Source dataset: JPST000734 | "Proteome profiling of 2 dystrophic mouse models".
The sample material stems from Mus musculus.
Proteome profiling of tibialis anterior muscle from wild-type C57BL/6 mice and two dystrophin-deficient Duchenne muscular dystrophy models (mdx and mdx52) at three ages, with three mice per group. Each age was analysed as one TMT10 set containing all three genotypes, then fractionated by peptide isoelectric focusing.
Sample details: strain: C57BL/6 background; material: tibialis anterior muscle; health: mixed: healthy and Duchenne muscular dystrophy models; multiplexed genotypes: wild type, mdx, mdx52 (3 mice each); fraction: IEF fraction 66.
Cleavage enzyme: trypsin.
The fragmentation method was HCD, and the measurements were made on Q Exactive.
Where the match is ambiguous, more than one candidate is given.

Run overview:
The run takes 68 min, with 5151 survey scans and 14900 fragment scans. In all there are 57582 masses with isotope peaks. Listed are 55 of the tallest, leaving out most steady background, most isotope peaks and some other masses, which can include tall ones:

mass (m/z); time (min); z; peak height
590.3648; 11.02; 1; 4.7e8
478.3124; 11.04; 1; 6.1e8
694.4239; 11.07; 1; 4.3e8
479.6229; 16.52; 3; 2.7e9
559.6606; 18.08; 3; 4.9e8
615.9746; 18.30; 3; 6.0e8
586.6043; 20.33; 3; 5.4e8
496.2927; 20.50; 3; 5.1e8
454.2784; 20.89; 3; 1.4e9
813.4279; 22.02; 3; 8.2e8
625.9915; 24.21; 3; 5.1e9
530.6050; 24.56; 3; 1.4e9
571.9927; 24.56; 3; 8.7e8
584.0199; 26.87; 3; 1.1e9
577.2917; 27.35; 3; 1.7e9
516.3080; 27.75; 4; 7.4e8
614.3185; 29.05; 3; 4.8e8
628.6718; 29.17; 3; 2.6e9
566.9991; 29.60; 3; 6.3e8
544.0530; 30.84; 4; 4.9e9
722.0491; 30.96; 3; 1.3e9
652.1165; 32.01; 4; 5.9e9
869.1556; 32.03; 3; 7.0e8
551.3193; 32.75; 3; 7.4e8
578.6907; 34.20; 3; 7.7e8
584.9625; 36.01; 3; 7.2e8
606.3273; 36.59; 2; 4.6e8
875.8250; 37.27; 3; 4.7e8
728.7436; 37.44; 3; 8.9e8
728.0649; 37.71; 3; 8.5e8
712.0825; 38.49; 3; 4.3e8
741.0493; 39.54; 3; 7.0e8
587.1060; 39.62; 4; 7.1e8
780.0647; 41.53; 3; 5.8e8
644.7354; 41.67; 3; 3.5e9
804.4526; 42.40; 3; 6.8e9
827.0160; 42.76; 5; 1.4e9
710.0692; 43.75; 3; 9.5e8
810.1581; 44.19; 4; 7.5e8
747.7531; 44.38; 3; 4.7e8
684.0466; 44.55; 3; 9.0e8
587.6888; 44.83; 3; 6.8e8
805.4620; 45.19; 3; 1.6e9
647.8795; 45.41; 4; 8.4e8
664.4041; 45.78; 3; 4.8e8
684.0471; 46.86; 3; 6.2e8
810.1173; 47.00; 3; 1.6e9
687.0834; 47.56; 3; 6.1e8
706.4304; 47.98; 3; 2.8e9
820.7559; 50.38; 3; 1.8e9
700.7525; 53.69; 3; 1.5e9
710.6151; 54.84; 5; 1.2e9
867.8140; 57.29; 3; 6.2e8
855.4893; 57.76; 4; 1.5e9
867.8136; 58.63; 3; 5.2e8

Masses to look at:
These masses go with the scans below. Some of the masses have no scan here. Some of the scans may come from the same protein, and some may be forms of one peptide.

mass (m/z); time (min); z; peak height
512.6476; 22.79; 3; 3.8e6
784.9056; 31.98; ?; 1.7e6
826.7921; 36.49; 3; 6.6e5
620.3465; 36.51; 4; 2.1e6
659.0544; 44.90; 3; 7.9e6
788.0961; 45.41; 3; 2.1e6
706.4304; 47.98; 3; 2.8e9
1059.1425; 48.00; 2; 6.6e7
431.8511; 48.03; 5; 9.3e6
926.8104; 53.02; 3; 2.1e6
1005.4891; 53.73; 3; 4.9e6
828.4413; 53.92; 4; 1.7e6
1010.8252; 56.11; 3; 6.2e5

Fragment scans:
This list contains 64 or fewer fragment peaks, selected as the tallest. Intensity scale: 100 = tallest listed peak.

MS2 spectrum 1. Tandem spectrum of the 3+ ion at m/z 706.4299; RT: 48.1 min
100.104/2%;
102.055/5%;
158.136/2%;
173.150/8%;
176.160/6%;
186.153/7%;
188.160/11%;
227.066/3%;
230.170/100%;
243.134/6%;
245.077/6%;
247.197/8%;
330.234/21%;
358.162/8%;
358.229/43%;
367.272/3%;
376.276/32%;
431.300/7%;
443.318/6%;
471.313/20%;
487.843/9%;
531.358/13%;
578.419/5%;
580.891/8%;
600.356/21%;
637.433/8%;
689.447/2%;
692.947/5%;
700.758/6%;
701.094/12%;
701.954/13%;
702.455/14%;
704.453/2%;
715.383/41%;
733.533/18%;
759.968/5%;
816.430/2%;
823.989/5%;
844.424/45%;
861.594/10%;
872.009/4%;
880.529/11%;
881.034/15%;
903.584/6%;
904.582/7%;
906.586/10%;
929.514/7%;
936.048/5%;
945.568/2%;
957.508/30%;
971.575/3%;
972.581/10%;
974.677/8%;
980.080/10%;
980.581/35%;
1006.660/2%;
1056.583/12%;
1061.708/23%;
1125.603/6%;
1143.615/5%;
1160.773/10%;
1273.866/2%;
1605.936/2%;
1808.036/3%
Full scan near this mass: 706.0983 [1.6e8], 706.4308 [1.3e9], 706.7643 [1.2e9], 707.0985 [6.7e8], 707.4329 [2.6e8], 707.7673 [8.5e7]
Match: [+229.1629]-QLEDELVSLQK[+229.1629]K[+229.1629]
Confidence: almost certain
Alternatives: none found
From: Tropomyosin alpha-1 chain (Tpm1, P58771)
Fragment assignments:
230.170  intact tag
844.424  b5
358.229  b1
715.383  b4
376.276  y1
957.508  b6
1061.708  y5
600.356  b3
330.234  a1
471.313  b2
733.533  y2
881.034  y11++ isotope
702.455  y8++ isotope
531.358  y5++
701.954  y8++
1056.583  b7
701.094  p-NH3+++ isotope
880.529  y11++
861.594  y3
1160.773  y6
487.843  y4++
580.891  y6++
358.162  LED internal
637.433  y7++
974.677  y4
431.300  y3++
929.514  a6
700.758  p-NH3+++
245.077  ED internal
243.134  LE internal
443.318  a2
1125.603  b8-H2O
102.055  immonium E
692.947  y8-H2O++
1143.615  b8
823.989  y10++
227.066  ED-H2O internal
367.272  y2++
816.430  a5
1273.866  y7

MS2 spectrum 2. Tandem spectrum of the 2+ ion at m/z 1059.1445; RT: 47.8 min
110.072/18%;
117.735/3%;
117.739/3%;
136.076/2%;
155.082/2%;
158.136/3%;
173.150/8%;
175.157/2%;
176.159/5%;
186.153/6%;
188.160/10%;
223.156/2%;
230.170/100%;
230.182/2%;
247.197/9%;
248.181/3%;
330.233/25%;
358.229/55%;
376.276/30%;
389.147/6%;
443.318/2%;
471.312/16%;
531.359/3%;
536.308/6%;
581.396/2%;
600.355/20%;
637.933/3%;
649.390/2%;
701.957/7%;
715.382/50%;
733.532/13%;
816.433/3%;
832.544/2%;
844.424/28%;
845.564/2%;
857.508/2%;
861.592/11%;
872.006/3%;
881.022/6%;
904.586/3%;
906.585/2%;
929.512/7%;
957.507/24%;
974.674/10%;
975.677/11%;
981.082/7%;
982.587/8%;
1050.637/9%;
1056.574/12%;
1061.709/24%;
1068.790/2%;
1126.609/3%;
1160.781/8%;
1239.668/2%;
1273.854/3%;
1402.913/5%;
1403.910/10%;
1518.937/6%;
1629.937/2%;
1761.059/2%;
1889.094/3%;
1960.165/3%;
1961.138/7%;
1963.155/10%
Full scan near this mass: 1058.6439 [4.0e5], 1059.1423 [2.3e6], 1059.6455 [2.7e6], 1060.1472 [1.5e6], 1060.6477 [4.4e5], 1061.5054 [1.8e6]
The same neutral mass as scan 1, at another charge and at about the same time. The peaks in common include that scan's y1, y2, y3, y4, y5, y6, y7 and y8++.
Match: [+229.1629]-QLEDELVSLQK[+229.1629]K[+229.1629]
Confidence: almost certain
Alternatives: none found
From: Tropomyosin alpha-1 chain (Tpm1, P58771)
Fragment assignments:
230.170  intact tag
358.229  b1
715.382  b4
376.276  y1
844.424  b5
330.233  a1
957.507  b6
1061.709  y5
600.355  b3
471.312  b2
733.532  y2
1056.574  b7
861.592  y3
975.677  y4 isotope
974.674  y4
1050.637  p-NH3++
1160.781  y6
701.957  y8++
929.512  a6
1402.913  y8
816.433  a5
1273.854  y7
443.318  a2
1629.937  y10-NH3
1239.668  b9-NH3

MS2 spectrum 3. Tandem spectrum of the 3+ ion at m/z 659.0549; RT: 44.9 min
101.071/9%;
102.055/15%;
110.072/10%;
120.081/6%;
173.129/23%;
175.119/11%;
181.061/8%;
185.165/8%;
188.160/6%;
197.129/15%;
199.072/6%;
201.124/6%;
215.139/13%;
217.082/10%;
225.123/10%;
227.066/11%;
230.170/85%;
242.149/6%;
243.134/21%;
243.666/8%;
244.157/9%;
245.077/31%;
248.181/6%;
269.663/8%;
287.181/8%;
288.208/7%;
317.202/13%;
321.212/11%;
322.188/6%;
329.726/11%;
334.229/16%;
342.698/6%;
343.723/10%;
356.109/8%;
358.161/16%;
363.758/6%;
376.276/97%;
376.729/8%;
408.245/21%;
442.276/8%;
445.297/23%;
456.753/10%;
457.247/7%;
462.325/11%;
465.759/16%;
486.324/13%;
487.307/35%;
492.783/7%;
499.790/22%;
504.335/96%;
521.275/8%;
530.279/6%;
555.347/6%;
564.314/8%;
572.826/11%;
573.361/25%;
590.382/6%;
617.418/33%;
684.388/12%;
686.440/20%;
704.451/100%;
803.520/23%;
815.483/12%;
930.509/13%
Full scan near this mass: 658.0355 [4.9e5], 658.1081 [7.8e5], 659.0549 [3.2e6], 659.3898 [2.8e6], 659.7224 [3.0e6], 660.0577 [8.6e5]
Match: SK[+229.1629]QLEDELVSLQK[+229.1629]
Confidence: almost certain
Alternatives: none found
From: Tropomyosin alpha-1 chain (Tpm1, P58771)
Fragment assignments:
704.451  y4
376.276  y1
504.335  y2
230.170  intact tag
487.307  y2-NH3
617.418  y3
245.077  ED internal
573.361  b3
803.520  y5
173.129  SL-CO internal
445.297  b2
243.134  LE internal
408.245  b5++
686.440  b4
358.161  LED internal
465.759  b6++
102.055  immonium E
486.324  y2-H2O
215.139  LE-CO internal
930.509  b6
815.483  b5
227.066  ED-H2O internal
456.753  b6-H2O++
217.082  ED-CO internal
225.123  LE-H2O internal
343.723  b4++
101.071  immonium Q
244.157  y2-NH3++
521.275  b7-H2O++
287.181  b3++
457.247  b6-NH3++
530.279  b7++
242.149  QL internal
201.124  SL internal
555.347  b3-H2O

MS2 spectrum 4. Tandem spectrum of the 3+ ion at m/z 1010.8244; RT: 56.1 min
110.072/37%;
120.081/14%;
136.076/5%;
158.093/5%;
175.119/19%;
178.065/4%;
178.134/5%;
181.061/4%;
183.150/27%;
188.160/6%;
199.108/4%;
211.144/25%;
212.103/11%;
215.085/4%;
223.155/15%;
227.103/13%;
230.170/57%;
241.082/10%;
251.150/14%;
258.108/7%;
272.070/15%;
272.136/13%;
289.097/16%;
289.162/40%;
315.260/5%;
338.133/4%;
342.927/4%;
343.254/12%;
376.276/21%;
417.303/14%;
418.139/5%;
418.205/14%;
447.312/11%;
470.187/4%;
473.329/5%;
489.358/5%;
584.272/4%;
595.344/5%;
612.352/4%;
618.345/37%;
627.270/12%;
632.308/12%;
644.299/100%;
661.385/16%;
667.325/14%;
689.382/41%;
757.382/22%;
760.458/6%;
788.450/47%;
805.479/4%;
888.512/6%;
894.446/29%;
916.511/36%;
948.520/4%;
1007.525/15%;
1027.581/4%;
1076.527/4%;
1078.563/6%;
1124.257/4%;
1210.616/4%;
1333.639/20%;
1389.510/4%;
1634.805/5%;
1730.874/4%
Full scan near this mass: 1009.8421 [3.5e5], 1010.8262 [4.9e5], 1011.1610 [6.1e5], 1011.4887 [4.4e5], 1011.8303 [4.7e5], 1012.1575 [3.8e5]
Match: [+229.1629]-LGW[+31.9898]AVQC[+57.0215]QEPLMM[+15.9949]MALHIPEENR
Confidence: less likely
Alternatives: [+229.1629]-LGW[+31.9898]AVQC[+57.0215]QEPLM[+15.9949]MMALHIPEENR (less likely); [+229.1629]-LGW[+31.9898]AVQC[+57.0215]QEPLMMM[+15.9949]ALHIPEENR (less likely)
Positional isomers that this scan does not fully resolve.
From: Ryanodine receptor 1 (Ryr1, E9PZQ0)
Fragment assignments (first sequence):
644.299  y5
230.170  intact tag
788.450  b5
689.382  b4
289.162  y2
110.072  immonium H
618.345  b3
916.511  b6
894.446  y7
183.150  PL-CO internal
211.144  PL internal
757.382  y6
1333.639  b9
175.119  y1
289.097  QC[+57.0215] internal
661.385  a4
223.155  LH-CO internal
1007.525  y8
251.150  LH internal
418.205  y3
272.136  y2-NH3
227.103  EP internal
343.254  b1
627.270  y5-NH3
258.108  QE internal
1078.563  y9
760.458  a5
888.512  a6
158.093  y1-NH3
418.139  C[+57.0215]QE internal
315.260  a1
199.108  EP-CO internal
470.187  PEEN internal

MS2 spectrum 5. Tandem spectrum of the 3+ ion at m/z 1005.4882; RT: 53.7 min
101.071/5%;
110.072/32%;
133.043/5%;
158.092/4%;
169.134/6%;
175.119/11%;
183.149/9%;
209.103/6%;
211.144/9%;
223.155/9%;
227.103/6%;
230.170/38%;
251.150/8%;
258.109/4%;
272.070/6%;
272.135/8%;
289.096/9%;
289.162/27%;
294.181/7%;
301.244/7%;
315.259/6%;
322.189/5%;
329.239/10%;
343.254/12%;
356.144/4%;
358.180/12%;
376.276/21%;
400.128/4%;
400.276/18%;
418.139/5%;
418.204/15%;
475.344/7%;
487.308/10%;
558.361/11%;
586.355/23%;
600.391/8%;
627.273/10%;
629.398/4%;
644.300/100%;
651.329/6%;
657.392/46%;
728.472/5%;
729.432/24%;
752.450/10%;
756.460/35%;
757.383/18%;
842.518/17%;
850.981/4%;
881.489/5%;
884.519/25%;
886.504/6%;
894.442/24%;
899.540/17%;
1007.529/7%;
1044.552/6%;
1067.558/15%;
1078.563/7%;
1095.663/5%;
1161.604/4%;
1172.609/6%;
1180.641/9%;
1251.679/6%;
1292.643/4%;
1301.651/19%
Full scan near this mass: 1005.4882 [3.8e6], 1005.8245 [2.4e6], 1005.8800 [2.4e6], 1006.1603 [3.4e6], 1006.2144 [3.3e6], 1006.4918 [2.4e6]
Match: [+229.1629]-LGWAVQC[+57.0215]QEPLMM[+15.9949]M[+15.9949]ALHIPEENR
Confidence: less likely
Alternatives: [+229.1629]-LGWAVQC[+57.0215]QEPLM[+15.9949]MM[+15.9949]ALHIPEENR (less likely); [+229.1629]-LGWAVQC[+57.0215]QEPLM[+15.9949]M[+15.9949]MALHIPEENR (less likely)
Positional isomers that this scan does not fully resolve.
From: Ryanodine receptor 1 (Ryr1, E9PZQ0)
Fragment assignments (first sequence):
644.300  y5
657.392  b4
230.170  intact tag
756.460  b5
110.072  immonium H
289.162  y2
884.519  b6
894.442  y7
586.355  b3
1301.651  b9
757.383  y6
400.276  b2
418.204  y3
343.254  b1
558.361  a3
175.119  y1
627.273  y5-NH3
183.149  PL-CO internal
211.144  PL internal
223.155  LH-CO internal
289.096  QC[+57.0215] internal
272.135  y2-NH3
251.150  LH internal
1078.563  y9
1007.529  y8
315.259  a1
227.103  EP internal
1172.609  b8
1044.552  b7
101.071  immonium Q
133.043  immonium C(cam)
418.139  C[+57.0215]QE internal
322.189  ALH internal
356.144  PEE internal
258.109  QE internal
629.398  a4
400.128  C[+57.0215]QE-H2O internal
1161.604  y10-CH4SO
158.092  y1-NH3

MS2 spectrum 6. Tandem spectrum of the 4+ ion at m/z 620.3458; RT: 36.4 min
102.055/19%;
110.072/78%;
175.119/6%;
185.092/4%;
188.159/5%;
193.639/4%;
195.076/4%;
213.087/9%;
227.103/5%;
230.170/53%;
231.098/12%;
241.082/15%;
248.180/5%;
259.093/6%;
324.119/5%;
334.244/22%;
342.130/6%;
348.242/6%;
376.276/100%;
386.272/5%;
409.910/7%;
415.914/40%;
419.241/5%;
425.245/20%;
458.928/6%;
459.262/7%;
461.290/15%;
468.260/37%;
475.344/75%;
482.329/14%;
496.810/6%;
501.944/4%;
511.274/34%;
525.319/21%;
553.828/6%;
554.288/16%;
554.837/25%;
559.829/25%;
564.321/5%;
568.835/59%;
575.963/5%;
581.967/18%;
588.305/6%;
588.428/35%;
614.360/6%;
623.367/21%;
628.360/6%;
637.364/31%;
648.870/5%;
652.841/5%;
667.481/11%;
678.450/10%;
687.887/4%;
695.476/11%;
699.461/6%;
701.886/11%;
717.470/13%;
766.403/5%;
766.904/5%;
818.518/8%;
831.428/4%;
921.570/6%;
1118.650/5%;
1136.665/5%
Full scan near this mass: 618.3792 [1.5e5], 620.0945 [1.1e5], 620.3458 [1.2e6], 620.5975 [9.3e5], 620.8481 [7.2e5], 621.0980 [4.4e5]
Match: [+229.1629]-RLPVPEAGSHEEETELVK[+229.1629]
Confidence: almost certain
Alternatives: none found
From: Torsin-1A-interacting protein 2 (Tor1aip2, Q8BYU6)
Fragment assignments:
376.276  y1
110.072  immonium H
475.344  y2
568.835  b9++
230.170  intact tag
468.260  b11+++
588.428  y3
511.274  b12+++
637.364  b10++
559.829  b9-H2O++
525.319  b8++
425.245  b10+++
102.055  immonium E
554.288  b13+++
461.290  b6++
241.082  EE-H2O internal
482.329  b2-NH3
717.470  y4
231.098  ET internal
701.886  b11++
695.476  b4
667.481  a4
678.450  b4-NH3
213.087  ET-H2O internal
818.518  y5
496.810  b7++
259.093  EE internal
628.360  b10-H2O++
699.461  y4-H2O
348.242  b4++
921.570  b6
766.904  b12++ isotope
386.272  b1
766.403  b12++
1118.650  b9-H2O
1136.665  b9
227.103  PE internal
193.639  b1++

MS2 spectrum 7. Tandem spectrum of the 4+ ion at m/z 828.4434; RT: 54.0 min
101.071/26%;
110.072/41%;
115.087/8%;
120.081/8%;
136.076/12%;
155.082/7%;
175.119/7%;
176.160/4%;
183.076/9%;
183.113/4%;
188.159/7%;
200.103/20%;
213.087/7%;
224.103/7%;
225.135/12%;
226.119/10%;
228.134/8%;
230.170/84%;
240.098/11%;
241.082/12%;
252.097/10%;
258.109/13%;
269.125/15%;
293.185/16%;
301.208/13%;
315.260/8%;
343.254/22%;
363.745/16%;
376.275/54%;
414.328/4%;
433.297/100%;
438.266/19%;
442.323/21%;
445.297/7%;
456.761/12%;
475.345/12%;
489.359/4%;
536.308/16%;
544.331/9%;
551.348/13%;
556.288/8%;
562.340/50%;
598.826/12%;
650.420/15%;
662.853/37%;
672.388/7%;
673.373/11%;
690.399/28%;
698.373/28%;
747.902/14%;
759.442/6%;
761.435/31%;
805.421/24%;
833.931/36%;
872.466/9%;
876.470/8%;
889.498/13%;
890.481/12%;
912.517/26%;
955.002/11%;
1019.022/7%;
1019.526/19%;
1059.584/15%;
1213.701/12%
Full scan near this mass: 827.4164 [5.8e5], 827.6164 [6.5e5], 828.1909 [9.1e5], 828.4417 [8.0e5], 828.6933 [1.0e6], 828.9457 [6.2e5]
Match: [+229.1629]-AHLVFDFHQAVDGLQEVQRQAQEGK[+229.1629] selected as M+2
Confidence: about even
Alternatives: [+229.1629]-AHLVFDFHQAVDGLQ[+0.9840]EVQRQAQEGK[+229.1629] selected as M+1 (less likely); [+229.1629]-AHLVFDFHQAVDGLQEVQRQ[+0.9840]AQEGK[+229.1629] selected as M+1 (less likely); [+229.1629]-AHLVFDFHQAVDGLQEVQ[+0.9840]RQAQEGK[+229.1629] selected as M+1 (less likely)
Deamidation and a 13C precursor both add about 1 Da.
From: Adenylosuccinate synthetase isozyme 1 (Adss1, P28650)
Fragment assignments (first sequence):
433.297  y2
230.170  intact tag
376.275  y1
562.340  y3
110.072  immonium H
662.853  b9++
833.931  b13++
761.435  y5
698.373  b10++
690.399  y4
912.517  b6
101.071  immonium Q
805.421  b12++
200.103  QA internal
438.266  b2
1019.526  b16++ isotope
650.420  b4
1059.584  b7
747.902  b11++
301.208  b1
889.498  y6
551.348  b3
258.109  QE internal
598.826  b8++
456.761  b6++
890.481  b14++
240.098  QE-H2O internal
673.373  y4-NH3
872.466  y6-NH3
544.331  y3-H2O
120.081  immonium F
228.134  VQ internal
556.288  b13+++
1019.022  b16++
672.388  y4-H2O

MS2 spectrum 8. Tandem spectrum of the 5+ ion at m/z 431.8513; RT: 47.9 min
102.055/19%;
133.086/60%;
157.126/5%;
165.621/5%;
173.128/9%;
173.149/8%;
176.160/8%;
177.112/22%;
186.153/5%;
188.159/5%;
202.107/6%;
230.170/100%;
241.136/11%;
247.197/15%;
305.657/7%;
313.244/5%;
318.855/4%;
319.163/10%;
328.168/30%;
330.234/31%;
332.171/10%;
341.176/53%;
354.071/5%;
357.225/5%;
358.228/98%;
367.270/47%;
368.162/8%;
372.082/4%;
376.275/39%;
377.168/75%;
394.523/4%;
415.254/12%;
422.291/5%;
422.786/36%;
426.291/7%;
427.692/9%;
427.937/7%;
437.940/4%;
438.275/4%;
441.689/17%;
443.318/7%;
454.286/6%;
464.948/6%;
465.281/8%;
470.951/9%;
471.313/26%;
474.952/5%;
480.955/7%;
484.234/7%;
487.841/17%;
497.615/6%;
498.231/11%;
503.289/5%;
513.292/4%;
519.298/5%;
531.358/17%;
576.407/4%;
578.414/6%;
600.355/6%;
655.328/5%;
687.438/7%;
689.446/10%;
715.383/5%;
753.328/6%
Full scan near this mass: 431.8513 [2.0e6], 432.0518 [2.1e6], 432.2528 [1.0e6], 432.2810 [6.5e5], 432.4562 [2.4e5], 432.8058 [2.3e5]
Match: no confident match

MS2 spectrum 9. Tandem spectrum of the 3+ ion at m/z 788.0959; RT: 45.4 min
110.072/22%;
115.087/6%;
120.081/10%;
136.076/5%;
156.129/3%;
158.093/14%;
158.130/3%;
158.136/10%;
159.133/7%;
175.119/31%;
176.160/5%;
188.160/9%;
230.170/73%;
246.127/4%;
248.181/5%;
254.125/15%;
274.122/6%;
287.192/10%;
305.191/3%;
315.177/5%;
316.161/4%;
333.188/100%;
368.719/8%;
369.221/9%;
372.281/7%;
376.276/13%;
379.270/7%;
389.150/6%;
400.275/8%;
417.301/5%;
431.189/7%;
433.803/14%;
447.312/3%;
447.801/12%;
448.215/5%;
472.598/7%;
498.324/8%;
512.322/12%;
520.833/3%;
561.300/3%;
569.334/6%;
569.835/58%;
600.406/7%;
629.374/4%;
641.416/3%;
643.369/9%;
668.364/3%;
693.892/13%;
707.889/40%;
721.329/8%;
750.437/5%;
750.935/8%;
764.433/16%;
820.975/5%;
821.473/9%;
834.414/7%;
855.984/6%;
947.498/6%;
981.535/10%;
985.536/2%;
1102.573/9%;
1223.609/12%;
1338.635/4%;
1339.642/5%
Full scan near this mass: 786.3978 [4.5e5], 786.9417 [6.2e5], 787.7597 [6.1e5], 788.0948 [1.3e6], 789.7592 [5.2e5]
Match: [+229.1629]-GLK[+229.1629]HEDFELLC[+57.0215]LDGTR selected as M+1
Confidence: almost certain
Alternatives: none found
From: Inhibitor of carbonic anhydrase (Inhca, Q9DBD0)
Fragment assignments:
333.188  y3
230.170  intact tag
569.835  b6++
707.889  b8++
175.119  y1
110.072  immonium H
764.433  b9++
158.093  y1-NH3
447.801  b4++
512.322  b5++
1223.609  y10
287.192  b1
120.081  immonium F
821.473  b10++ isotope
643.369  b7++
400.275  b2
721.329  y6
379.270  b3++
834.414  y7
372.281  a2
431.189  y4-NH3
389.150  C[+57.0215]LD internal
947.498  y8
274.122  LC[+57.0215] internal
448.215  y4
820.975  b10++
1339.642  y11 isotope
315.177  y3-H2O
316.161  y3-NH3
1338.635  y11
246.127  LC[+57.0215]-CO internal
561.300  y5

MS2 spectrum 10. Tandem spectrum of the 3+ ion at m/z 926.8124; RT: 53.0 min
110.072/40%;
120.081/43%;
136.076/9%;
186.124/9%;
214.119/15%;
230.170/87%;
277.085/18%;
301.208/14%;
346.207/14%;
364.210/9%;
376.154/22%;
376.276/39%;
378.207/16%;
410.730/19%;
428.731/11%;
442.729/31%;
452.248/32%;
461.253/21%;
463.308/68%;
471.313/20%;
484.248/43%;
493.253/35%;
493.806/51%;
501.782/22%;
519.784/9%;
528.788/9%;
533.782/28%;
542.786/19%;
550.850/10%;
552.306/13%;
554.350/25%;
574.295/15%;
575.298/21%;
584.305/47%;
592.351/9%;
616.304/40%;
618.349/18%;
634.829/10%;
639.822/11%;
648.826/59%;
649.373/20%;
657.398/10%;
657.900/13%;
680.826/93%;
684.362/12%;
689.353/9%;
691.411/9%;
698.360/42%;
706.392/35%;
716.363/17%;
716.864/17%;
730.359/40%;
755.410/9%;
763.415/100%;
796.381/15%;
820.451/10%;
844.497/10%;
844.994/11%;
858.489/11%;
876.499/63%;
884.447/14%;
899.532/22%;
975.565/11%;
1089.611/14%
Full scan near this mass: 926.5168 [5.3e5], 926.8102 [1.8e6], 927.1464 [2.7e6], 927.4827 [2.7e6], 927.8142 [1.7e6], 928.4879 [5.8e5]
Match: [+229.1629]-ALGM[+15.9949]HETVM[+15.9949]EVMVNVLGGGESK[+229.1629]
Confidence: almost certain
Alternatives: none found
From: Ryanodine receptor 1 (Ryr1, E9PZQ0) (or a close relative)
Fragment assignments:
763.415  y6
680.826  b10++
230.170  intact tag
463.308  y2
876.499  y7
484.248  b7-H2O++
730.359  b11++
110.072  immonium H
616.304  b9++
376.276  y1
493.253  b7++
706.392  y5
442.729  b6++
533.782  b8-H2O++
554.350  b4-CH4SO
376.154  VM[+15.9949]E internal
471.313  b3
649.373  y4
542.786  b8++
277.085  M[+15.9949]E internal
618.349  b4
378.207  b5++
214.119  VN internal
884.447  b6
1089.611  y9
301.208  b1
975.565  y8
858.489  y7-H2O
820.451  b6-CH4SO
691.411  b5-CH4SO
186.124  VN-CO internal
592.351  y3
755.410  b5

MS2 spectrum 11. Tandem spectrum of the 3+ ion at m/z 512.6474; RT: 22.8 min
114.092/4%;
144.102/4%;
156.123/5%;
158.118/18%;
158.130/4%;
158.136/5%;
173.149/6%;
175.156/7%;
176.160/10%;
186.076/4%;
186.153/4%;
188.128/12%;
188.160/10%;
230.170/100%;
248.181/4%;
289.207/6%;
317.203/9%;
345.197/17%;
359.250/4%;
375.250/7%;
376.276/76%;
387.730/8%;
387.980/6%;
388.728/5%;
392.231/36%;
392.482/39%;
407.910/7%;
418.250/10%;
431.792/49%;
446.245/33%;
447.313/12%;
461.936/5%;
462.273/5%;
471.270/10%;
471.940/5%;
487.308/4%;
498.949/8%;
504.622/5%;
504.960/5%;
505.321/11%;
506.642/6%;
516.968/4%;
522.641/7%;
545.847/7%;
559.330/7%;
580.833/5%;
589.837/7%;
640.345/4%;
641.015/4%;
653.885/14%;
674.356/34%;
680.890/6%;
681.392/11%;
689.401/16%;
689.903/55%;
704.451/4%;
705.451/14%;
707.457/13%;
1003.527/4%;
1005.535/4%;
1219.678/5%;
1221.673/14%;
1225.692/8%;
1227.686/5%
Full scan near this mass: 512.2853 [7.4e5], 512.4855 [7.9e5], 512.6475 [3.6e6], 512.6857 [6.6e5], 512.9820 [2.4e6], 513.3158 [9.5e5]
Match: [+229.1629]-SEIDK[+229.1629]EK[+229.1629]
Confidence: about even
Alternatives: [+229.1629]-SELDK[+229.1629]EK[+229.1629] (about even)
Mass alone cannot separate the I and L versions.
From: Centrosomal protein of 112 kDa (Cep112, Q5PR68) (or a close relative)
Fragment assignments (first sequence):
230.170  intact tag
376.276  y1
431.792  y3++
674.356  b4
446.245  b2
505.321  y2
418.250  a2
317.203  b1
545.847  y5++
559.330  b3
289.207  a1
506.642  p-H2O+++
580.833  b6++
487.308  y2-H2O
359.250  y1-NH3

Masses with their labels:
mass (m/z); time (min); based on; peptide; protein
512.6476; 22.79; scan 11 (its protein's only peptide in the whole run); [+229.1629]-SEIDK[+229.1629]EK[+229.1629] (I or L uncertain); Cep112 (or a close relative) (rests on one peptide)
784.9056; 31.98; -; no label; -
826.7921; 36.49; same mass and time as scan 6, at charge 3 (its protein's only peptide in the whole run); [+229.1629]-RLPVPEAGSHEEETELVK[+229.1629]; Tor1aip2 (rests on one peptide)
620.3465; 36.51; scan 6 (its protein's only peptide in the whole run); [+229.1629]-RLPVPEAGSHEEETELVK[+229.1629]; Tor1aip2 (rests on one peptide)
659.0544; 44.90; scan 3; SK[+229.1629]QLEDELVSLQK[+229.1629]; Tpm1
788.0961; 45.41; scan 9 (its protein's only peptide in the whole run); [+229.1629]-GLK[+229.1629]HEDFELLC[+57.0215]LDGTR selected as M+1; Inhca (rests on one peptide)
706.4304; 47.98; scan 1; [+229.1629]-QLEDELVSLQK[+229.1629]K[+229.1629]; Tpm1
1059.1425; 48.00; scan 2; [+229.1629]-QLEDELVSLQK[+229.1629]K[+229.1629]; Tpm1
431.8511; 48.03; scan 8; no label; -
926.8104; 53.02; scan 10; [+229.1629]-ALGM[+15.9949]HETVM[+15.9949]EVMVNVLGGGESK[+229.1629]; Ryr1 (or a close relative)
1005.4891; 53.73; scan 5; [+229.1629]-LGWAVQC[+57.0215]QEPLMM[+15.9949]M[+15.9949]ALHIPEENR (site uncertain); Ryr1
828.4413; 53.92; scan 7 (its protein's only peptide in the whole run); [+229.1629]-AHLVFDFHQAVDGLQEVQRQAQEGK[+229.1629] selected as M+2 (uncertain); Adss1 (rests on one peptide)
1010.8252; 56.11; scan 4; [+229.1629]-LGW[+31.9898]AVQC[+57.0215]QEPLMM[+15.9949]MALHIPEENR (site uncertain); Ryr1

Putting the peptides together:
- Scans 1, 2 and 3: 2 peptides of Tropomyosin alpha-1 chain (Tpm1, P58771). These scans cover residues 36-49 of its 284 residues.
- Scans 4, 5 and 10: 2 peptides of Ryanodine receptor 1 (Ryr1, E9PZQ0). These scans cover residues 1625-1647 and 2201-2222 of its 5035 residues. 1 of the peptides could also come from a close relative.